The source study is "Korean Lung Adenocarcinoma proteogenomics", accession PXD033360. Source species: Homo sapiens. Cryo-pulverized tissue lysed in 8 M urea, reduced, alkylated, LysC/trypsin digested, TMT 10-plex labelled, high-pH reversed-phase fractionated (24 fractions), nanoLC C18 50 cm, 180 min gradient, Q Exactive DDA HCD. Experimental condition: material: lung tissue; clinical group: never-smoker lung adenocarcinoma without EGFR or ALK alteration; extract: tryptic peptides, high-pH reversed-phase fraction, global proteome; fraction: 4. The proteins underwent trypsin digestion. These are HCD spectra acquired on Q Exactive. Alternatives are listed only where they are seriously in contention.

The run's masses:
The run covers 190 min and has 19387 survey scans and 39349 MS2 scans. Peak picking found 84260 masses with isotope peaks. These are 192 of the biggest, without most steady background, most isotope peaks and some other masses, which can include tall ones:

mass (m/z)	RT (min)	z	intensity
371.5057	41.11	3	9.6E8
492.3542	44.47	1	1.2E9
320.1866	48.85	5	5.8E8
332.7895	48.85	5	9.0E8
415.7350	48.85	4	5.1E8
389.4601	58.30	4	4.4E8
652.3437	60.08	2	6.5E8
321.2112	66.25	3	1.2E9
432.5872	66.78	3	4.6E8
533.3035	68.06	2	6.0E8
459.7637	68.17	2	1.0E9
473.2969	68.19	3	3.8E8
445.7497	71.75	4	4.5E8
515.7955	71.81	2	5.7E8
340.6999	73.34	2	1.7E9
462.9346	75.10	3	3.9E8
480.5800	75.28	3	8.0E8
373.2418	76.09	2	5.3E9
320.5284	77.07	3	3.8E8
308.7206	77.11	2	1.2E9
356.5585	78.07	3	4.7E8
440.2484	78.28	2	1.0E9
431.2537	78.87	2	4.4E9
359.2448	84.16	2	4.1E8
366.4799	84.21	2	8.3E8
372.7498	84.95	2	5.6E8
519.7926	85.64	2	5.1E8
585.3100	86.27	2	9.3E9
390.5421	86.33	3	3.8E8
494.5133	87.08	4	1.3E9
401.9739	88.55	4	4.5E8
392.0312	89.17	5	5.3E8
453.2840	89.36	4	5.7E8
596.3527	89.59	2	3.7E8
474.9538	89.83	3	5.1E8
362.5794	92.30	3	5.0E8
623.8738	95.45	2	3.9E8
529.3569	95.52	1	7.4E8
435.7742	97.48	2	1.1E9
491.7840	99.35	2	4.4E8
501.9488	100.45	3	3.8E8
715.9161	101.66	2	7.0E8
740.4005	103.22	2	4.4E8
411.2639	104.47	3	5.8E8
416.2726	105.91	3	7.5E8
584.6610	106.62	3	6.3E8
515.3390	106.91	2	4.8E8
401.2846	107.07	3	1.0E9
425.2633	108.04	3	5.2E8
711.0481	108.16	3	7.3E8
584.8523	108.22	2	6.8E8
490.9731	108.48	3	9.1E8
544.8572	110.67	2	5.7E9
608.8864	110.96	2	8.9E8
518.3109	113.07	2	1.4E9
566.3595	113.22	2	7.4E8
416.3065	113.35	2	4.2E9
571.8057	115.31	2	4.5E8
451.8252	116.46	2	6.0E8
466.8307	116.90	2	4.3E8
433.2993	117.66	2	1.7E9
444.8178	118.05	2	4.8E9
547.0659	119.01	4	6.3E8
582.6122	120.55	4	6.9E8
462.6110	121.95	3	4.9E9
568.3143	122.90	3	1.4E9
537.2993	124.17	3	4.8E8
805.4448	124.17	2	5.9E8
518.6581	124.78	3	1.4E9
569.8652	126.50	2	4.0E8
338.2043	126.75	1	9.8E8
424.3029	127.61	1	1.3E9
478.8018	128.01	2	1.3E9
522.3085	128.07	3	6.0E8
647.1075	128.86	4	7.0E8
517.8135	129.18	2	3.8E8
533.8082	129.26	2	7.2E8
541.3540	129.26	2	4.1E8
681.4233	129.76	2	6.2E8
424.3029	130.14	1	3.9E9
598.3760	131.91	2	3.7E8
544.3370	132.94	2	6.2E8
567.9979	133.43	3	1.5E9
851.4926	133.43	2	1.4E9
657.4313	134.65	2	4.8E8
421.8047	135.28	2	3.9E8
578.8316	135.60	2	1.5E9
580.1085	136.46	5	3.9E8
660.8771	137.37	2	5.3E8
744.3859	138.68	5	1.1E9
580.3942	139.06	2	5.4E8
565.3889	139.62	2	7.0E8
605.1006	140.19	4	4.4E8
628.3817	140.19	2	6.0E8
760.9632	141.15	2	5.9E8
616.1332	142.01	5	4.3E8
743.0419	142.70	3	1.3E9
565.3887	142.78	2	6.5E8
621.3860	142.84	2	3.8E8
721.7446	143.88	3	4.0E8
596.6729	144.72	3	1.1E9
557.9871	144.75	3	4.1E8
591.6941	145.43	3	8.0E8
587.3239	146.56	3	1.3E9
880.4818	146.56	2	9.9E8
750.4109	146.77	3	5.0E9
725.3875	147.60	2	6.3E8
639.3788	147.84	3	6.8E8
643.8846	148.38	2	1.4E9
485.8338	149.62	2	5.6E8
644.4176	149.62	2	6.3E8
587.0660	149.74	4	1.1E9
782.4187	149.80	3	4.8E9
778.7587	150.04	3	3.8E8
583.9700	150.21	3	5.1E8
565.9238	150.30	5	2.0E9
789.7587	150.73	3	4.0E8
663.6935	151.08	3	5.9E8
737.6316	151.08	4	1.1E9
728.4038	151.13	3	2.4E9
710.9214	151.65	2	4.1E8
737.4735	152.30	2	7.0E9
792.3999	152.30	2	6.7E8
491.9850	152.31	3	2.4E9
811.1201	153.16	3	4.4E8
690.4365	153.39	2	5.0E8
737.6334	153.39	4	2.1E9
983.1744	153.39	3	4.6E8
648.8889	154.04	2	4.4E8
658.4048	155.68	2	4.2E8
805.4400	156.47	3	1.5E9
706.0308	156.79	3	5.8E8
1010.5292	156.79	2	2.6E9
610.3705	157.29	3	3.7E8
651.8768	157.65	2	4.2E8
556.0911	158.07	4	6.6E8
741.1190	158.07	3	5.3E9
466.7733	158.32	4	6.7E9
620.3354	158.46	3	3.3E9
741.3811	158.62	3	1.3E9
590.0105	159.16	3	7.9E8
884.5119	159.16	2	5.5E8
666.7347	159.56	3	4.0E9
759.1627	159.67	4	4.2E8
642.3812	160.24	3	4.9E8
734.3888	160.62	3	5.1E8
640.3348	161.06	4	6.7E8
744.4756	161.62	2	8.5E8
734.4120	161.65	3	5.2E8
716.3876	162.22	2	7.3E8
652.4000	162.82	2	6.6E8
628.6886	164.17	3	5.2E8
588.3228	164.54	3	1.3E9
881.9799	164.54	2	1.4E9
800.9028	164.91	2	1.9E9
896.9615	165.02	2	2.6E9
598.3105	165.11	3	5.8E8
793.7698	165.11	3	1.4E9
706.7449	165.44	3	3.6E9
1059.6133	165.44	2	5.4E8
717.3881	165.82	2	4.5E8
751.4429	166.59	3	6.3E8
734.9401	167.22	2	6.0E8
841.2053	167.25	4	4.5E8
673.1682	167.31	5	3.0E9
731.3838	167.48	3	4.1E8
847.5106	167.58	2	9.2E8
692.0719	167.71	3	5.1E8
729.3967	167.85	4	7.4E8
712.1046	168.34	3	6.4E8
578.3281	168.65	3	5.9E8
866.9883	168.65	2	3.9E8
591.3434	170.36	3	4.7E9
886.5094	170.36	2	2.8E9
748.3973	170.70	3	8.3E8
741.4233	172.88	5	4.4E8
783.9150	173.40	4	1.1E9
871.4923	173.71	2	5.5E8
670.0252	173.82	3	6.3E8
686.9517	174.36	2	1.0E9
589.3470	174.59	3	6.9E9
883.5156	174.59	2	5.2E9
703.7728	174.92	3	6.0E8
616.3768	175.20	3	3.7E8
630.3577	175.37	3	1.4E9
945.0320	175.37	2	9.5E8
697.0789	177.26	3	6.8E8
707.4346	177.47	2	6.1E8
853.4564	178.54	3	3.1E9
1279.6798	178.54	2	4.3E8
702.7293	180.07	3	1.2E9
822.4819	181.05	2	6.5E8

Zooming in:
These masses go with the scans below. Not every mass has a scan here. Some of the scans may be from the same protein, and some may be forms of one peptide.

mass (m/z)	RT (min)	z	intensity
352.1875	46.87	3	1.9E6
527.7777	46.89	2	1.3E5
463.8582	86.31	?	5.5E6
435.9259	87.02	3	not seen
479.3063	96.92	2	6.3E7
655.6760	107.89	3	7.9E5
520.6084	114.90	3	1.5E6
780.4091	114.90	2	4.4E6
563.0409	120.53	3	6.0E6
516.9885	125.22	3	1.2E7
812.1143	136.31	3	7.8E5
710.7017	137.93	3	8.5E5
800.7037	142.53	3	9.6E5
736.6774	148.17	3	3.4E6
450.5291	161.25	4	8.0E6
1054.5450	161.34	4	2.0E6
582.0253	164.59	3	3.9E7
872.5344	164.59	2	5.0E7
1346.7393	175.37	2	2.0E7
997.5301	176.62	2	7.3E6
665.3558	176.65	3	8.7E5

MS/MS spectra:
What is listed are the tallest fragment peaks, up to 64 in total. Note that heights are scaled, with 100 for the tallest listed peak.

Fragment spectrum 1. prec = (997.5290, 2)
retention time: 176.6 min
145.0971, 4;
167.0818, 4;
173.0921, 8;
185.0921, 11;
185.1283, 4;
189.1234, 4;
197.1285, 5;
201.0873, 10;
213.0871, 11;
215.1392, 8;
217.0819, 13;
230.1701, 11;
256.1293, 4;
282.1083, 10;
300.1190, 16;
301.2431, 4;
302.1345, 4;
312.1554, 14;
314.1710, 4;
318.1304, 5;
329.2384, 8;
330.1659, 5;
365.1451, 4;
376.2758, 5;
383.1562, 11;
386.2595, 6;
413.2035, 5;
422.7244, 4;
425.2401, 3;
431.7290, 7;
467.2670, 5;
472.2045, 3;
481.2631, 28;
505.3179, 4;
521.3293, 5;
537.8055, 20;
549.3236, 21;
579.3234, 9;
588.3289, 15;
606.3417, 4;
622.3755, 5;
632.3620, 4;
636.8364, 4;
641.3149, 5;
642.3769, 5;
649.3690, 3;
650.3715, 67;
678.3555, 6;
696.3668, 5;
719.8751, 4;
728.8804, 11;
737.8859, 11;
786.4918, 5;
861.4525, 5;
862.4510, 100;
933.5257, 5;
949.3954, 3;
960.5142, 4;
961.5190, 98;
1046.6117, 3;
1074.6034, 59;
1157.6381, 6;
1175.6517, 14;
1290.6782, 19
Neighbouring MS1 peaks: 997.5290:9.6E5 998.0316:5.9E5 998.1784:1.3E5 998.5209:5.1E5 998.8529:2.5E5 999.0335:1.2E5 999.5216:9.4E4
Proposed sequence: [TMT6plex]-VGYTPDVLTDTTAELAV
Chance of being right: 0.99
Could also be: none
Source protein: Glyoxylate reductase/hydroxypyruvate reductase (GRHPR, Q9UBQ7)
Matched peaks:
- 145.0971: internal-TA-28
- 173.0921: internal-TA
- 185.0921: internal-PD-28
- 185.1283: internal-LA
- 189.1234: y2
- 197.1285: internal-LT-18
- 201.0873: internal-AE
- 213.0871: internal-PD
- 215.1392: internal-LT
- 217.0819: internal-TD
- 230.1701: intact tag
- 300.1190: internal-TDT-18
- 301.2431: a1
- 302.1345: internal-TAE
- 312.1554: internal-PDV
- 314.1710: internal-AEL
- 318.1304: internal-TDT
- 329.2384: b1
- 330.1659: internal-LTD
- 386.2595: b2
- 413.2035: internal-TPDV
- 425.2401: internal-PDVL
- 521.3293: a3
- 549.3236: b3
- 622.3755: a4
- 632.3620: b4-18
- 641.3149: internal-PDVLTD
- 650.3715: b4
- 862.4510: b6
- 933.5257: a7
- 961.5190: b7
- 1046.6117: a8
- 1074.6034: b8
- 1157.6381: b9-18
- 1175.6517: b9
- 1290.6782: b10

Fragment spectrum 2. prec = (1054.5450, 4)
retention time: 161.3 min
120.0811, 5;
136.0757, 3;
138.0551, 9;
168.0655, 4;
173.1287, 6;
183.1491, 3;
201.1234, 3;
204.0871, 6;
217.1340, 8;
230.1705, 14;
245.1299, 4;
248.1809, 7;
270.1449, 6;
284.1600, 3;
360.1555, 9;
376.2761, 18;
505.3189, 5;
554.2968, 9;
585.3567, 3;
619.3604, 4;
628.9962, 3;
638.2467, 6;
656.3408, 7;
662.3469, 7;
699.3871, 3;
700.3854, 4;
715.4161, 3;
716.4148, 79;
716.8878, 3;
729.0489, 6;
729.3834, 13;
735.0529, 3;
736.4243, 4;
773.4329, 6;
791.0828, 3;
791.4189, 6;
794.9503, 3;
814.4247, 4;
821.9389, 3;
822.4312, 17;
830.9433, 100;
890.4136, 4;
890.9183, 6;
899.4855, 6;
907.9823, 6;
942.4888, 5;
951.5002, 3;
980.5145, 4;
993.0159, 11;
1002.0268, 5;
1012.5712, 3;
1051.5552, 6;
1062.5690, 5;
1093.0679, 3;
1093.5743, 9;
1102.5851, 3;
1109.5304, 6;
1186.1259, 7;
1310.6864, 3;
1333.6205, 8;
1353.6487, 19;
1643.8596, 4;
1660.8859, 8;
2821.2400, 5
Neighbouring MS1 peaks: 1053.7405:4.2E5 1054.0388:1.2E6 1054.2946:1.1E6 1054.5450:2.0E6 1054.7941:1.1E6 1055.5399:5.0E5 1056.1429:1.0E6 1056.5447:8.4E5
Proposed sequence: [TMT6plex]-RYC[Carbamidomethyl]VRPNSGIIDPGSTVTVSVMLQPFDYDPNEK[TMT6plex] via the M+2 peak
Chance of being right: 0.90
Could also be: none
Source protein: Vesicle-associated membrane protein-associated protein A (VAPA, Q9P0L0)
Matched peaks:
- 120.0811: F immonium
- 136.0757: Y immonium
- 173.1287: internal-TV-28
- 201.1234: internal-TV
- 230.1705: intact tag
- 245.1299: internal-ML
- 360.1555: internal-PFD
- 376.2761: y1
- 505.3189: y2
- 554.2968: b12^3
- 619.3604: y3
- 638.2467: internal-PFDYD
- 699.3871: y4-17
- 700.3854: y4-17 M+1
- 716.4148: y4
- 716.8878: b10^2
- 735.0529: b18^3
- 773.4329: b11^2
- 814.4247: y5-17
- 821.9389: b12-18^2
- 822.4312: b12-17^2
- 830.9433: b12^2
- 907.9823: b14^2
- 942.4888: b15-18^2
- 951.5002: b15^2
- 993.0159: b16-18^2
- 1002.0268: b16^2
- 1051.5552: b17^2
- 1093.0679: b18-18^2
- 1093.5743: b18-17^2
- 1109.5304: y7
- 1186.1259: b20-18^2
- 1353.6487: y9
- 1643.8596: b12-17
- 1660.8859: b12

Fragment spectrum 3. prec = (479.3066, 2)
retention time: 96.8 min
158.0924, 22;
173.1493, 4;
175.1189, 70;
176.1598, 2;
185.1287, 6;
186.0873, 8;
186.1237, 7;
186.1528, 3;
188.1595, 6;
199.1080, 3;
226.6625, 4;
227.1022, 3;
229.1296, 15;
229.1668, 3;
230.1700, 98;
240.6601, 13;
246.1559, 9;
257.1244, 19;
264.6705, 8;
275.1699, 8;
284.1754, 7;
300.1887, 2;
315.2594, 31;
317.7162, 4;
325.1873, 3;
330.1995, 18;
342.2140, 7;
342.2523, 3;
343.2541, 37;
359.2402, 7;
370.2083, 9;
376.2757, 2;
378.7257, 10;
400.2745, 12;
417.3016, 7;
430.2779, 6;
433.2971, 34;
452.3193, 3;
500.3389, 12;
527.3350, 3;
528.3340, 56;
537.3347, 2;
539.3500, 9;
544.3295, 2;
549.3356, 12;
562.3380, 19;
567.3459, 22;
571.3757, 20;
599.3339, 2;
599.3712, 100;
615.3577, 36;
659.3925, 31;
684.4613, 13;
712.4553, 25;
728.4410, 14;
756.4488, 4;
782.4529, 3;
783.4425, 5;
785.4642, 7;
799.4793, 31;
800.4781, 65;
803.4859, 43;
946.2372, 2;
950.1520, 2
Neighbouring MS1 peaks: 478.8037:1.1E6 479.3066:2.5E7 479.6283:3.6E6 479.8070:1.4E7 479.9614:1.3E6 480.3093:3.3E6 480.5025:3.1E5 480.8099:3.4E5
Proposed sequence: [TMT6plex]-IGQAIAR
Chance of being right: 0.85
Could also be: [TMT6plex]-LGQAIAR (confidence 0.10)
The sequence fits with Ile and with Leu.
Source protein: Glyoxylate reductase/hydroxypyruvate reductase (GRHPR, Q9UBQ7)
Matched peaks, assuming the first:
- 158.0924: y1-17
- 175.1189: y1
- 185.1287: internal-AI
- 186.0873: internal-GQ
- 229.1296: y2-17
- 230.1700: intact tag
- 246.1559: y2
- 257.1244: internal-GQA
- 315.2594: a1
- 342.2140: y3-17
- 343.2541: b1
- 359.2402: y3
- 370.2083: internal-GQAI
- 400.2745: b2
- 430.2779: y4
- 500.3389: a3
- 528.3340: b3
- 571.3757: a4
- 599.3712: b4
- 615.3577: y6
- 684.4613: a5
- 712.4553: b5
Probably mixed in: [TMT6plex]-IHSLPPEGK[TMT6plex]/3 at m/z 479.29, with y1 376.2757, y2 433.2971, y3 562.3380, b3 567.3459, y4 659.3925, y5 756.4488

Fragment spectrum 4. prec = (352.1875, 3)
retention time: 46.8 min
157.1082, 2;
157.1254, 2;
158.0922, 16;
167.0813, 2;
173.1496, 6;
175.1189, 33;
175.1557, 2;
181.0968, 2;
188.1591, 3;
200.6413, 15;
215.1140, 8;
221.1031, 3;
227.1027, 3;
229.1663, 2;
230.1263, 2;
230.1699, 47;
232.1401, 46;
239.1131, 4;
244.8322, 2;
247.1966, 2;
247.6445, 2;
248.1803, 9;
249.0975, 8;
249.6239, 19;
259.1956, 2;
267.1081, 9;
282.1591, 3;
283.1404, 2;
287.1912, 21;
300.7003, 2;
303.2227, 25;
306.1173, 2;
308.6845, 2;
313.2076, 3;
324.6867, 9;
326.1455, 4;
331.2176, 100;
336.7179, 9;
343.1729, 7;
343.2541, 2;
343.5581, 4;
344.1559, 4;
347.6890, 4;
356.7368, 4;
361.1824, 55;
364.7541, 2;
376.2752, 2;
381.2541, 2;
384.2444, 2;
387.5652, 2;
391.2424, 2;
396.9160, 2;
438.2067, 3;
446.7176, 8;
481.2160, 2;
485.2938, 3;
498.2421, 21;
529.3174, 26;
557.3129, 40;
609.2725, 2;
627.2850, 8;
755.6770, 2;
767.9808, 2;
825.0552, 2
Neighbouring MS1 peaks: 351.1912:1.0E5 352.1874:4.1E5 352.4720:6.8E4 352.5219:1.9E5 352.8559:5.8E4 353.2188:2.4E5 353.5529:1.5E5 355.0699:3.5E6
Proposed sequence: [TMT6plex]-TPEHEGR
Chance of being right: 0.99
Could also be: none
Source protein: Protein wntless homolog (WLS, Q5T9L3)
Matched peaks:
- 157.1082: y1-18
- 158.0922: y1-17
- 175.1189: y1
- 181.0968: y3^2
- 215.1140: y2-17
- 227.1027: internal-PE
- 230.1699: intact tag
- 232.1401: y2
- 239.1131: internal-EH-28
- 249.0975: internal-EH-18
- 249.6239: y4^2
- 267.1081: internal-EH
- 303.2227: a1
- 331.2176: b1
- 343.1729: y3-18
- 344.1559: y3-17
- 347.6890: b4^2
- 361.1824: y3
- 481.2160: y4-17
- 498.2421: y4
- 529.3174: a3
- 557.3129: b3
- 609.2725: y5-18
- 627.2850: y5

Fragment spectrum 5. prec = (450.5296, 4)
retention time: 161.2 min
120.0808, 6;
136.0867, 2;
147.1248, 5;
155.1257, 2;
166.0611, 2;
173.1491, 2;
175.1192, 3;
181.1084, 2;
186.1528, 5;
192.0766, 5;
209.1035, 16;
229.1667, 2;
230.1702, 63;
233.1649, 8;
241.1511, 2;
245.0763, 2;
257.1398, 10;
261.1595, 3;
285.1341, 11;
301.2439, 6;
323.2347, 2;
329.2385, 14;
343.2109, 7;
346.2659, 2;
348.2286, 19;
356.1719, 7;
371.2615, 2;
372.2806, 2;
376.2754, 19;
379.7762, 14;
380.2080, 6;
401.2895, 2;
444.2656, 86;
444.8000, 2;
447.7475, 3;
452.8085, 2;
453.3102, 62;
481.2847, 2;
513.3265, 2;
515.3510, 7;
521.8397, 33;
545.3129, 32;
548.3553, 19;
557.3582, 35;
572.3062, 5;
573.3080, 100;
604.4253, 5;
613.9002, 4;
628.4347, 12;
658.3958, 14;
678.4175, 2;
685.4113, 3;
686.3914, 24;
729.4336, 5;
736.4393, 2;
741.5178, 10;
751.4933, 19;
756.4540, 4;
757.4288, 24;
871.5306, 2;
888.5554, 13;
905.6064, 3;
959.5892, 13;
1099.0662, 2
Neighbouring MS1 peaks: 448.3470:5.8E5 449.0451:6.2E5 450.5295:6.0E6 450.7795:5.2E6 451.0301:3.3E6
Proposed sequence: [TMT6plex]-VDELAHFLLRK[TMT6plex]
Chance of being right: 0.99
Could also be: none
Source protein: Melanoma-associated antigen 4 (MAGEA4, P43358)
Matched peaks:
- 120.0808: F immonium
- 181.1084: internal-AH-28
- 209.1035: internal-AH
- 230.1702: intact tag
- 233.1649: internal-FL-28
- 245.0763: internal-DE
- 257.1398: internal-HF-28
- 261.1595: internal-FL
- 285.1341: internal-HF
- 301.2439: a1
- 323.2347: y3^2
- 329.2385: b1
- 348.2286: y6^3
- 356.1719: internal-AHF
- 371.2615: y4-17^2
- 376.2754: y1
- 379.7762: y4^2
- 444.2656: b2
- 444.8000: y5-17^2
- 447.7475: b6^2
- 453.3102: y5^2
- 513.3265: y6-17^2
- 515.3510: y2-17
- 521.8397: y6^2
- 545.3129: a3
- 557.3582: y7^2
- 573.3080: b3
- 613.9002: y8^2
- 628.4347: y3-17
- 658.3958: a4
- 678.4175: y9^2
- 686.3914: b4
- 729.4336: a5
- 741.5178: y4-17
- 757.4288: b5
- 905.6064: y5

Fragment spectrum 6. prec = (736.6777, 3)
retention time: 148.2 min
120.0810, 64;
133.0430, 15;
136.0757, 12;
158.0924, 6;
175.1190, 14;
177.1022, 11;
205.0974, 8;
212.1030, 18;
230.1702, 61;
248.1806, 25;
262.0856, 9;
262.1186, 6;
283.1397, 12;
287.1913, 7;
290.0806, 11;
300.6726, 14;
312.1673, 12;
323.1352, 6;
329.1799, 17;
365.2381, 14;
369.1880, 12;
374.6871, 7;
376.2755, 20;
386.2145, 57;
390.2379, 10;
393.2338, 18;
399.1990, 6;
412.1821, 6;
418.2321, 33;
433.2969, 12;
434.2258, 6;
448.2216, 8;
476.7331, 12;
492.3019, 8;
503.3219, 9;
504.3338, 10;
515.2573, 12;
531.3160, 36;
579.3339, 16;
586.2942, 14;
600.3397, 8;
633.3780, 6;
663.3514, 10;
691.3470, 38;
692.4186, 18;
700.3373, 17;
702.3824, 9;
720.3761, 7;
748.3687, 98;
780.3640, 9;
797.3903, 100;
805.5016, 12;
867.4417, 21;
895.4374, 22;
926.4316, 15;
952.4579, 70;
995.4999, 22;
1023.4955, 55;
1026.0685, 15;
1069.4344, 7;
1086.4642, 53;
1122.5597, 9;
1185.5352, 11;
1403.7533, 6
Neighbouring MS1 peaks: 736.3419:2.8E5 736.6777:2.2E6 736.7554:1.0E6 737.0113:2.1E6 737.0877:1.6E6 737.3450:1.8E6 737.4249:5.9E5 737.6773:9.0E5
Proposed sequence: [TMT6plex]-GMLC[Carbamidomethyl]GFGAVC[Carbamidomethyl]EPNAEGPGR
Chance of being right: 0.99
Could also be: none
Source protein: Agrin (AGRN, O00468)
Matched peaks:
- 120.0810: F immonium
- 133.0430: C(cam) immonium
- 158.0924: y1-17
- 175.1190: y1
- 177.1022: internal-GF-28
- 205.0974: internal-GF
- 212.1030: internal-PN
- 230.1702: intact tag
- 262.0856: internal-C[Carbamidomethyl]E-28
- 262.1186: internal-GFG
- 283.1397: internal-PNA
- 287.1913: b1
- 290.0806: internal-C[Carbamidomethyl]E
- 312.1673: y3-17
- 369.1880: y4-17
- 386.2145: y4
- 390.2379: a2
- 399.1990: y8^2
- 412.1821: internal-EPNA
- 418.2321: b2
- 503.3219: a3
- 515.2573: y5
- 531.3160: b3
- 586.2942: y6
- 663.3514: a4
- 691.3470: b4
- 700.3373: y7
- 720.3761: a5
- 748.3687: b5
- 780.3640: y8-17
- 797.3903: y8
- 867.4417: a6
- 895.4374: b6
- 926.4316: y9
- 952.4579: b7
- 995.4999: a8
- 1023.4955: b8
- 1069.4344: y10-17
- 1086.4642: y10
- 1122.5597: b9
- 1185.5352: y11

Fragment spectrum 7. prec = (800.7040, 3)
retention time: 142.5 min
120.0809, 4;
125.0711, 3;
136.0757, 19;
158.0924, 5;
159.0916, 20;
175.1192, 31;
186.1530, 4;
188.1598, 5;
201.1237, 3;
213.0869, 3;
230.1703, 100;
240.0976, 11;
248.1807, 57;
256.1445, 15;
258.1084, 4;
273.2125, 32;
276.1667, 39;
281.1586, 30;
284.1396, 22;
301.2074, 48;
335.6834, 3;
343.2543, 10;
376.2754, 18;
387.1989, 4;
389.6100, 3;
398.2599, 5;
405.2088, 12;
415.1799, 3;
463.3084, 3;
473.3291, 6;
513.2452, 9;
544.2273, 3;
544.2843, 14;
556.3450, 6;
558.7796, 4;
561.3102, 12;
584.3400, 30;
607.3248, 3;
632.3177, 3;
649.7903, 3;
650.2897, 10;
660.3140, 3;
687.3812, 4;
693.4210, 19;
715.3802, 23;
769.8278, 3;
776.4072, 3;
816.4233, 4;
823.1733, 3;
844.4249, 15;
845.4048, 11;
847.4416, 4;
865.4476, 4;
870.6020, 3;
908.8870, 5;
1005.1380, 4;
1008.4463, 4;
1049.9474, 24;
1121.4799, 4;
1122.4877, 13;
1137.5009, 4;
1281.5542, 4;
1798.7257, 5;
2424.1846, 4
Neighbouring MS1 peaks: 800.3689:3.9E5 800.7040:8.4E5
Proposed sequence: [TMT6plex]-APWMEQEGSEYWDRETR via the M+1 peak
Chance of being right: 0.99
Could also be: none
Source protein: HLA class I histocompatibility antigen, alpha chain E (HLA-E, P13747)
Matched peaks:
- 136.0757: Y immonium
- 158.0924: y1-17
- 159.0916: W immonium
- 175.1192: y1
- 230.1703: intact tag
- 240.0976: internal-EQ-18
- 256.1445: internal-PW-28
- 258.1084: internal-EQ
- 273.2125: a1
- 276.1667: y2
- 281.1586: y4^2
- 284.1396: internal-PW
- 301.2074: b1
- 387.1989: y3-18
- 398.2599: b2
- 405.2088: y3
- 415.1799: internal-PWM
- 513.2452: y7^2
- 544.2843: y4-17
- 556.3450: a3
- 561.3102: y4
- 584.3400: b3
- 649.7903: y10^2
- 650.2897: y10^2 M+1
- 687.3812: a4
- 715.3802: b4
- 769.8278: y12-17^2
- 816.4233: a5
- 844.4249: b5
- 1008.4463: y7-17
- 1049.9474: y16^2
- 1137.5009: y8-17
- 1281.5542: y10-17
- 1798.7257: y14-17

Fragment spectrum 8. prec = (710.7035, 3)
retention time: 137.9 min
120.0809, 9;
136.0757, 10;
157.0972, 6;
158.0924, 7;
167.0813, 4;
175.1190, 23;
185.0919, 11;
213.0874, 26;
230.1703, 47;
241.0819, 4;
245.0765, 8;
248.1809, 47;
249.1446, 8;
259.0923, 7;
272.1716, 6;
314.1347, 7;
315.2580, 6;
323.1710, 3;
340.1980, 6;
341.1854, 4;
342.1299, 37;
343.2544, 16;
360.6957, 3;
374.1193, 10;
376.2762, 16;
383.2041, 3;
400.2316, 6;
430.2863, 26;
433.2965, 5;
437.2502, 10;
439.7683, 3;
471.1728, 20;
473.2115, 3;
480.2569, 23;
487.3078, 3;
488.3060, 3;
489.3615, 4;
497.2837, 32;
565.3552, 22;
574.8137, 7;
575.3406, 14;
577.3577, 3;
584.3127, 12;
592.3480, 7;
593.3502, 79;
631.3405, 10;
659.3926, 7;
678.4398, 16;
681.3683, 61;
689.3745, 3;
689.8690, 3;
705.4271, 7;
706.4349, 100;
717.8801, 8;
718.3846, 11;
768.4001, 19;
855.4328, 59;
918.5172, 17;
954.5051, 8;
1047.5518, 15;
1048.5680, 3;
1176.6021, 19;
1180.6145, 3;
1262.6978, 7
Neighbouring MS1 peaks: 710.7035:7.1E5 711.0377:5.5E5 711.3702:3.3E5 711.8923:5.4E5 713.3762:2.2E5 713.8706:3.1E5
Proposed sequence: [TMT6plex]-ISYIPDEEVSSPSPPQR
Chance of being right: 0.99
Could also be: none
Source protein: Insulin-like growth factor 2 mRNA-binding protein 2 (IGF2BP2, Q9Y6M1)
Matched peaks:
- 136.0757: Y immonium
- 157.0972: internal-SP-28
- 158.0924: y1-17
- 167.0813: internal-SP-18
- 175.1190: y1
- 185.0919: internal-SP
- 213.0874: internal-PD
- 230.1703: intact tag
- 241.0819: internal-EE-18
- 245.0765: internal-DE
- 249.1446: y4^2
- 259.0923: internal-EE
- 315.2580: a1
- 323.1710: internal-PPQ
- 341.1854: y6^2
- 342.1299: internal-PDE
- 343.2544: b1
- 374.1193: internal-DEE
- 383.2041: y3-17
- 400.2316: y3
- 430.2863: b2
- 471.1728: internal-PDEE
- 480.2569: y4-17
- 497.2837: y4
- 565.3552: a3
- 575.3406: b3-18
- 584.3127: y5
- 593.3502: b3
- 678.4398: a4
- 681.3683: y6
- 706.4349: b4
- 768.4001: y7
- 855.4328: y8
- 918.5172: b6
- 954.5051: y9
- 1047.5518: b7
- 1176.6021: b8

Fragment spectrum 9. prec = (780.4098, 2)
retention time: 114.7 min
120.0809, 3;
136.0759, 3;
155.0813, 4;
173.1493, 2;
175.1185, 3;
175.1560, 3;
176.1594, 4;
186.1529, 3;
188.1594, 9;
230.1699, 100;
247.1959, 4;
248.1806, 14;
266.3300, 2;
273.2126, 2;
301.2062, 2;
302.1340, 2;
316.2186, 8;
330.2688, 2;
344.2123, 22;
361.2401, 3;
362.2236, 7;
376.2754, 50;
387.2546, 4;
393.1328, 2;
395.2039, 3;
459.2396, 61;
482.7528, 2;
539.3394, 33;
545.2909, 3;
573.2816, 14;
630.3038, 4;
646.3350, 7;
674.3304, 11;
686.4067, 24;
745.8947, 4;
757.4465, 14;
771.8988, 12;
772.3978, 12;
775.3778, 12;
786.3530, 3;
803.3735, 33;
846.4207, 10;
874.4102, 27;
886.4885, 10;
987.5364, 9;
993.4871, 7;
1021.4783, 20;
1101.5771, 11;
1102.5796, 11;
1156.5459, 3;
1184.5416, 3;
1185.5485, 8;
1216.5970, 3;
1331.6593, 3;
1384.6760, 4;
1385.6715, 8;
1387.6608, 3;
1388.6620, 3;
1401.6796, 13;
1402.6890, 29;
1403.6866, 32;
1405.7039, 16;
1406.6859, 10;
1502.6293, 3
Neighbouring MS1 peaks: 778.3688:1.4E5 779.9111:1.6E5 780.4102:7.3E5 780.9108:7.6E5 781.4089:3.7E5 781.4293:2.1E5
Proposed sequence: [TMT6plex]-NDNTEAFYK[TMT6plex]
Chance of being right: 0.99
Could also be: none
Source protein: DnaJ homolog subfamily C member 3 (DNAJC3, Q13217)
Matched peaks:
- 120.0809: F immonium
- 136.0759: Y immonium
- 230.1699: intact tag
- 302.1340: internal-TEA
- 316.2186: a1
- 344.2123: b1
- 376.2754: y1
- 459.2396: b2
- 539.3394: y2
- 545.2909: a3
- 573.2816: b3
- 646.3350: a4
- 674.3304: b4
- 686.4067: y3
- 757.4465: y4
- 771.8988: parent-17^2
- 772.3978: parent-17^2 M+1
- 775.3778: a5
- 786.3530: b5-17
- 803.3735: b5
- 846.4207: a6
- 874.4102: b6
- 886.4885: y5
- 987.5364: y6
- 993.4871: a7
- 1021.4783: b7
- 1101.5771: y7
- 1102.5796: y7 M+1
- 1156.5459: a8
- 1184.5416: b8
- 1216.5970: y8

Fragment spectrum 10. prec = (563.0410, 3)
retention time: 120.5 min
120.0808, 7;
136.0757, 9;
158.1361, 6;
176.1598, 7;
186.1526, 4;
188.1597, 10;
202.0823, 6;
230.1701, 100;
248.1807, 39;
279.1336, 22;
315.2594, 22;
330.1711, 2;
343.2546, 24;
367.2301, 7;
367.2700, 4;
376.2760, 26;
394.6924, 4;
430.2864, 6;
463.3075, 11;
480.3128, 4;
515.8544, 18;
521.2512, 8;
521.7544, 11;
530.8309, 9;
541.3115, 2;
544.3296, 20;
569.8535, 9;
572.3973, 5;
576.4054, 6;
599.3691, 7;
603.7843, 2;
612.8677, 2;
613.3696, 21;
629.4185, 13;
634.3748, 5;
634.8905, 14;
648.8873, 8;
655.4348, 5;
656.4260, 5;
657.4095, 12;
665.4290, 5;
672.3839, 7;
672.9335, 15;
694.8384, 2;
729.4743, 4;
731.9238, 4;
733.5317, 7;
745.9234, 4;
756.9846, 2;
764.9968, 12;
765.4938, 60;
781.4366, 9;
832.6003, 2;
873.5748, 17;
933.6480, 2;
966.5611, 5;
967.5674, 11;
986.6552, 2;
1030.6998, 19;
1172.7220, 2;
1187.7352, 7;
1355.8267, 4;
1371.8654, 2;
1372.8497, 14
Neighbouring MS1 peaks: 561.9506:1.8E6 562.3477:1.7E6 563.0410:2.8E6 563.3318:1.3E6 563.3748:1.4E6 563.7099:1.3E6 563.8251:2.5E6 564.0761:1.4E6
Proposed sequence: [TMT6plex]-ISNLPTVK[TMT6plex]K[TMT6plex]
Chance of being right: 0.99
Could also be: none
Source protein: Glutathione S-transferase A1 (GSTA1, P08263) (or a close relative)
Matched peaks:
- 230.1701: intact tag
- 315.2594: a1
- 343.2546: b1
- 367.2700: y2^2
- 376.2760: y1
- 430.2864: b2
- 515.8544: y5^2
- 544.3296: b3
- 572.3973: y6^2
- 629.4185: y7^2
- 655.4348: internal-PTVK[TMT6plex]
- 656.4260: b8^2
- 657.4095: b4
- 672.9335: y8^2
- 733.5317: y2
- 832.6003: y3
- 933.6480: y4
- 1030.6998: y5

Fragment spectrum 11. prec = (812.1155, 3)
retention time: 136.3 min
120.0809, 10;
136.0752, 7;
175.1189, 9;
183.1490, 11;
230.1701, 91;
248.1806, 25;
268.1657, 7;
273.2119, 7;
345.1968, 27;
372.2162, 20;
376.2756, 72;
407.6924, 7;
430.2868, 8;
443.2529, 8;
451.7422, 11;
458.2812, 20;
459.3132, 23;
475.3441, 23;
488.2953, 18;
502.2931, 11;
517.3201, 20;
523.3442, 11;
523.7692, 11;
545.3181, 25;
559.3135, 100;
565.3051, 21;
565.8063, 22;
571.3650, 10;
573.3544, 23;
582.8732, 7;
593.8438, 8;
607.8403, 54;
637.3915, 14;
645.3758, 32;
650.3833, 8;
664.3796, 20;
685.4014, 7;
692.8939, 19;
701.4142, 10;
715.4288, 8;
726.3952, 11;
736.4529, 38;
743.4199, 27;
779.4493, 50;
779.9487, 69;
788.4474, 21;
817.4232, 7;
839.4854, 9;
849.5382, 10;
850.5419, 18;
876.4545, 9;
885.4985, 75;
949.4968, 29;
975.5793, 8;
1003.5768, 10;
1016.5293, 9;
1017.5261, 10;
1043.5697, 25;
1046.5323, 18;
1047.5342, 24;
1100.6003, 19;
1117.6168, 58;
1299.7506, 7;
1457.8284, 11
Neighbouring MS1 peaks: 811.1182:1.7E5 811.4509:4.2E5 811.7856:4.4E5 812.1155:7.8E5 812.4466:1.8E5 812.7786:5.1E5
Proposed sequence: [TMT6plex]-VREEIFNPLGTPSQNM[Oxidation]K[TMT6plex]
Chance of being right: 0.90
Could also be: none
Source protein: Interferon-induced GTP-binding protein Mx2 (MX2, P20592)
Matched peaks:
- 120.0809: F immonium
- 230.1701: intact tag
- 268.1657: internal-PLG
- 372.2162: b4^2
- 376.2756: y1
- 459.3132: y2-64
- 502.2931: b6^2
- 559.3135: b7^2
- 573.3544: y3-64
- 607.8403: b8^2
- 664.3796: b9^2
- 692.8939: b10^2
- 701.4142: y4-64
- 715.4288: a4
- 726.3952: b4-17
- 743.4199: b4
- 788.4474: y5-64
- 839.4854: b5-17
- 885.4985: y6-64
- 949.4968: y6
- 975.5793: a6
- 1003.5768: b6
- 1043.5697: y8-64
- 1100.6003: b7-17
- 1117.6168: b7

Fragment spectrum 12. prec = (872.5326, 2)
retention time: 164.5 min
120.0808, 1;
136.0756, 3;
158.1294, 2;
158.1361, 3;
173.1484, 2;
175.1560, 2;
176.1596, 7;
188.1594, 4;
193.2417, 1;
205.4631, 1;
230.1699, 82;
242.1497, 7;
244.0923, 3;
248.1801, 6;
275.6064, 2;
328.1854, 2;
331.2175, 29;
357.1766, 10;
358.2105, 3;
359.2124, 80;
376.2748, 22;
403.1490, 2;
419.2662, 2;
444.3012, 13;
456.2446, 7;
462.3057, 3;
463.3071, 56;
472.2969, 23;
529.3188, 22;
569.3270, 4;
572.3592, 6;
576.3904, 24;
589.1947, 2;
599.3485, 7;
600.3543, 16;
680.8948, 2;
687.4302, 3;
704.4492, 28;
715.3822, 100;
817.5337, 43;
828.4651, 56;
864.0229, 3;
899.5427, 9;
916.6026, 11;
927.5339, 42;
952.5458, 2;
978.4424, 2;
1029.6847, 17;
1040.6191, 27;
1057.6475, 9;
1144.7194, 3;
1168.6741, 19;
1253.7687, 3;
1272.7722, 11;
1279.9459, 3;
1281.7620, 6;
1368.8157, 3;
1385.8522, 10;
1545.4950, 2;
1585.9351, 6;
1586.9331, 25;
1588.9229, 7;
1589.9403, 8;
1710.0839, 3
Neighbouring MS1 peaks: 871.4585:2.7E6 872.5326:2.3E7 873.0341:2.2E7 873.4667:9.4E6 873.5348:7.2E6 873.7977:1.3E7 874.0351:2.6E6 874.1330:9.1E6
Proposed sequence: [TMT6plex]-EIGADLVLQISK[TMT6plex]
Chance of being right: 0.99
Could also be: none
Source protein: Sorbitol dehydrogenase (SORD, Q00796)
Matched peaks:
- 230.1699: intact tag
- 242.1497: internal-LQ
- 244.0923: internal-GAD
- 328.1854: internal-DLV
- 331.2175: a1
- 357.1766: internal-IGAD
- 359.2124: b1
- 376.2748: y1
- 444.3012: a2
- 463.3071: y2
- 472.2969: b2
- 529.3188: b3
- 572.3592: a4
- 576.3904: y3
- 600.3543: b4
- 704.4492: y4
- 715.3822: b5
- 817.5337: y5
- 828.4651: b6
- 864.0229: parent-17^2
- 899.5427: a7
- 916.6026: y6
- 927.5339: b7
- 1029.6847: y7
- 1040.6191: b8
- 1144.7194: y8
- 1168.6741: b9
- 1253.7687: a10
- 1272.7722: y10
- 1281.7620: b10
- 1385.8522: y11

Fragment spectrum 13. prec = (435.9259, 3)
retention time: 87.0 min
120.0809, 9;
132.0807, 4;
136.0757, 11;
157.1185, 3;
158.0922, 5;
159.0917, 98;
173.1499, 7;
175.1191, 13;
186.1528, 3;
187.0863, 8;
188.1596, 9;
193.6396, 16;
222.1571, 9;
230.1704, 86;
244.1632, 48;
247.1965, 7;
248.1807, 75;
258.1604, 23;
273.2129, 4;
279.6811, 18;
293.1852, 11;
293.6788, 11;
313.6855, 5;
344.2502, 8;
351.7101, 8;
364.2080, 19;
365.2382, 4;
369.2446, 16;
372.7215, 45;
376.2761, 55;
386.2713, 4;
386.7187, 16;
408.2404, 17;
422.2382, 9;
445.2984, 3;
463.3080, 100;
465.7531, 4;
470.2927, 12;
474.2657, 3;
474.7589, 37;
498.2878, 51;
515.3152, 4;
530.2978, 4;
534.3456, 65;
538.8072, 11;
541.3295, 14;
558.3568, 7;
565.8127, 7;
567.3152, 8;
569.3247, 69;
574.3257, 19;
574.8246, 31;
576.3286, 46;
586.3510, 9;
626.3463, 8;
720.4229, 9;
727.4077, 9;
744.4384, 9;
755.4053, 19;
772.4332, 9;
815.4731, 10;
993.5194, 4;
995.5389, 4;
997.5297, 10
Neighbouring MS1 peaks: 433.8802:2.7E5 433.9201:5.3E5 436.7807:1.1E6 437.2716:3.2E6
Proposed sequence: [TMT6plex]-REAWASK[TMT6plex]
Chance of being right: 0.99
Could also be: none
Source protein: DNA replication licensing factor MCM7 (MCM7, P33993)
Matched peaks:
- 159.0917: W immonium
- 193.6396: b1^2
- 230.1704: intact tag
- 258.1604: b2^2
- 293.6788: b3^2
- 351.7101: y4-18^2
- 376.2761: y1
- 386.2713: b1
- 386.7187: b4^2
- 422.2382: b5^2
- 445.2984: y2-18
- 463.3080: y2
- 465.7531: b6^2
- 498.2878: b2-17
- 515.3152: b2
- 534.3456: y3
- 558.3568: a3
- 569.3247: b3-17
- 586.3510: b3
- 720.4229: y4
- 744.4384: a4
- 755.4053: b4-17
- 772.4332: b4

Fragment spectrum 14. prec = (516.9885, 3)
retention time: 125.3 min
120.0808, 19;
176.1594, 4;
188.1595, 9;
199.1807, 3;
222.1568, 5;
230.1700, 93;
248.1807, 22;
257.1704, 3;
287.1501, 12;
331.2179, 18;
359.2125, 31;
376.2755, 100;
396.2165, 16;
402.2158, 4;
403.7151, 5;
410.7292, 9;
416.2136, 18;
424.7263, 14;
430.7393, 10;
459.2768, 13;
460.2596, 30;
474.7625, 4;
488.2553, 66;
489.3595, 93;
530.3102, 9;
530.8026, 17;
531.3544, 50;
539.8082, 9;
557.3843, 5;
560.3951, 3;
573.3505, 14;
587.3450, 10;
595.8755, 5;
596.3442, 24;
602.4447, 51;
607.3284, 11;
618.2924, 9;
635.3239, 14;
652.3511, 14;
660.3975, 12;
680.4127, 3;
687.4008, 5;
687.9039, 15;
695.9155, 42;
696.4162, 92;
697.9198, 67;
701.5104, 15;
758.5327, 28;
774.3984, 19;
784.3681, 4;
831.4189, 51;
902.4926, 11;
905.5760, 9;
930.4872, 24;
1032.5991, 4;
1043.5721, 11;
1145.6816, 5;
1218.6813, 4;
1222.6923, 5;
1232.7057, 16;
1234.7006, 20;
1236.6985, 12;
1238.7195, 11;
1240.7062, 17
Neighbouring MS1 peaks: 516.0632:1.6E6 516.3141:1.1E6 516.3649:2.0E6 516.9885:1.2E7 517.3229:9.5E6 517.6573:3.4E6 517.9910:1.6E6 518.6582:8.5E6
Proposed sequence: [TMT6plex]-EEFRGVIIK[TMT6plex]
Chance of being right: 0.99
Could also be: none
Source protein: Pleckstrin (PLEK, P08567)
Matched peaks:
- 120.0808: F immonium
- 230.1700: intact tag
- 331.2179: a1
- 359.2125: b1
- 376.2755: y1
- 396.2165: b4^2
- 416.2136: b5-17^2
- 424.7263: b5^2
- 460.2596: a2
- 488.2553: b2
- 489.3595: y2
- 530.8026: b7^2
- 531.3544: y7^2
- 587.3450: b8^2
- 595.8755: y8^2
- 602.4447: y3
- 607.3284: a3
- 635.3239: b3
- 701.5104: y4
- 758.5327: y5
- 774.3984: b4-17
- 831.4189: b5-17
- 930.4872: b6-17
- 1043.5721: b7-17

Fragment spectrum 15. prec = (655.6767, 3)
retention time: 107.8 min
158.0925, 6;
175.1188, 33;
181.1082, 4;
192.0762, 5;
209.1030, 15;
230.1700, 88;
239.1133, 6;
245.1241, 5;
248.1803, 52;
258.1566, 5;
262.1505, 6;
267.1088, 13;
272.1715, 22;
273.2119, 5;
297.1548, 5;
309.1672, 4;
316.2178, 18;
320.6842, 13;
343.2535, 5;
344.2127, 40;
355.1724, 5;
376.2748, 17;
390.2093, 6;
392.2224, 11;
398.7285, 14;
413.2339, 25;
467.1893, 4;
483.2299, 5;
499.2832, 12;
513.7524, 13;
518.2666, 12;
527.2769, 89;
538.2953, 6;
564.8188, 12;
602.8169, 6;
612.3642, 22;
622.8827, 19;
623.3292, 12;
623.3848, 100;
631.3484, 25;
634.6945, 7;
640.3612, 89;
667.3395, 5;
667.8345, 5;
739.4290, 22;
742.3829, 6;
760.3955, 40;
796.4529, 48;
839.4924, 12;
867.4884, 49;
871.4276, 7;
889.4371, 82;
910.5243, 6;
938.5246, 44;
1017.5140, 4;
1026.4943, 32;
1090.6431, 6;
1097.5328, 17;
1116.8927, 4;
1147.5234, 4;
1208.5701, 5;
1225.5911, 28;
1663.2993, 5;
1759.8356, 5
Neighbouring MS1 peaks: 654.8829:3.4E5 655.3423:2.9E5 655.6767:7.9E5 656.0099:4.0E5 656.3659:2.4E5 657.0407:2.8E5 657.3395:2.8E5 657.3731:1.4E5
Proposed sequence: no reliable match

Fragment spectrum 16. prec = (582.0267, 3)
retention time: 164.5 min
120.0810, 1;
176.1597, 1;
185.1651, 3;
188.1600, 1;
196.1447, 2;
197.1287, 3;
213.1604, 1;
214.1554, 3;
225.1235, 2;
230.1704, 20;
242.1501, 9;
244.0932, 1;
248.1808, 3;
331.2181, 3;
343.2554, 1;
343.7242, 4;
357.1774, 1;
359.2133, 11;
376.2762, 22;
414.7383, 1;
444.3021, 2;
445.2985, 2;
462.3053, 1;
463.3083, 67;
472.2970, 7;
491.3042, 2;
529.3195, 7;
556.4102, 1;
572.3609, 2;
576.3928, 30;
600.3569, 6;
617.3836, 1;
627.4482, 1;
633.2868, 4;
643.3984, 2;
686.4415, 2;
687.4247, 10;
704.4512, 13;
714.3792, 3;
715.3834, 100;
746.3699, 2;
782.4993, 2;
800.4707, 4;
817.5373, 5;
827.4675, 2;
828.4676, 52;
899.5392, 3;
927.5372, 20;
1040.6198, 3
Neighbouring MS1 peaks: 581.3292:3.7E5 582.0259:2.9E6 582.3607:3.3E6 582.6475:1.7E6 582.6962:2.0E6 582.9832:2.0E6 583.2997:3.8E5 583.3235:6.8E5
Same neutral mass as scan 12, at another charge and at about the same time. Recurring here: scan 12's b6, b7, b8, y1, y2, y3, y4 and y5.
Proposed sequence: [TMT6plex]-EIGADLVLQISK[TMT6plex]
Chance of being right: 0.99
Could also be: none
Source protein: Sorbitol dehydrogenase (SORD, Q00796)
Matched peaks:
- 185.1651: internal-LV-28
- 213.1604: internal-LV
- 214.1554: internal-LQ-28
- 230.1704: intact tag
- 242.1501: internal-LQ
- 244.0932: internal-GAD
- 331.2181: a1
- 343.7242: y4-18^2
- 357.1774: internal-IGAD
- 359.2133: b1
- 376.2762: y1
- 444.3021: a2
- 445.2985: y2-18
- 463.3083: y2
- 472.2970: b2
- 529.3195: b3
- 572.3609: a4
- 576.3928: y3
- 600.3569: b4
- 686.4415: y4-18
- 687.4247: y4-17
- 704.4512: y4
- 715.3834: b5
- 800.4707: a6
- 817.5373: y5
- 828.4676: b6
- 899.5392: a7
- 927.5372: b7
- 1040.6198: b8

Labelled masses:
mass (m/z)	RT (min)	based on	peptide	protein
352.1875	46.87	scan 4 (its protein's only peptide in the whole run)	[TMT6plex]-TPEHEGR	WLS (rests on one peptide)
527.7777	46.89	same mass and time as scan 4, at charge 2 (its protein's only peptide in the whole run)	[TMT6plex]-TPEHEGR	WLS (rests on one peptide)
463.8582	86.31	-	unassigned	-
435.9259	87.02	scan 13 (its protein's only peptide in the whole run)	[TMT6plex]-REAWASK[TMT6plex]	MCM7 (rests on one peptide)
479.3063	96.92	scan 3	[TMT6plex]-IGQAIAR	GRHPR
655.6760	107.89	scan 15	unassigned	-
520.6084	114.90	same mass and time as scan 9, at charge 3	[TMT6plex]-NDNTEAFYK[TMT6plex]	DNAJC3
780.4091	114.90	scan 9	[TMT6plex]-NDNTEAFYK[TMT6plex]	DNAJC3
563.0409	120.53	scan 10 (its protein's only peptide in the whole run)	[TMT6plex]-ISNLPTVK[TMT6plex]K[TMT6plex]	GSTA1 (or a close relative) (rests on one peptide)
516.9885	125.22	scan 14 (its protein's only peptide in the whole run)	[TMT6plex]-EEFRGVIIK[TMT6plex]	PLEK (rests on one peptide)
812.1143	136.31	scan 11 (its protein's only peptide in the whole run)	[TMT6plex]-VREEIFNPLGTPSQNM[Oxidation]K[TMT6plex]	MX2 (rests on one peptide)
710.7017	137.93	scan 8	[TMT6plex]-ISYIPDEEVSSPSPPQR	IGF2BP2
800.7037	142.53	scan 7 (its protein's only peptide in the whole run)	[TMT6plex]-APWMEQEGSEYWDRETR via the M+1 peak	HLA-E (rests on one peptide)
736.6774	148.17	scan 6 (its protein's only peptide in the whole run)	[TMT6plex]-GMLC[Carbamidomethyl]GFGAVC[Carbamidomethyl]EPNAEGPGR	AGRN (rests on one peptide)
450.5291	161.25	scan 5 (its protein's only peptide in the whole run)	[TMT6plex]-VDELAHFLLRK[TMT6plex]	MAGEA4 (rests on one peptide)
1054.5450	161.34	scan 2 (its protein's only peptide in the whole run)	[TMT6plex]-RYC[Carbamidomethyl]VRPNSGIIDPGSTVTVSVMLQPFDYDPNEK[TMT6plex] via the M+2 peak	VAPA (rests on one peptide)
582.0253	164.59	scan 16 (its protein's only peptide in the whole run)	[TMT6plex]-EIGADLVLQISK[TMT6plex]	SORD (rests on one peptide)
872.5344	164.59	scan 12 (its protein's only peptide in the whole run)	[TMT6plex]-EIGADLVLQISK[TMT6plex]	SORD (rests on one peptide)
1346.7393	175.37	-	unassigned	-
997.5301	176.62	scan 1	[TMT6plex]-VGYTPDVLTDTTAELAV	GRHPR
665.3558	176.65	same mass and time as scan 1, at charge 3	[TMT6plex]-VGYTPDVLTDTTAELAV	GRHPR

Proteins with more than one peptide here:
- Scans 1 and 3: 2 peptides of Glyoxylate reductase/hydroxypyruvate reductase (GRHPR, Q9UBQ7). These scans cover residues 100-116 and 164-170 of its 328 residues.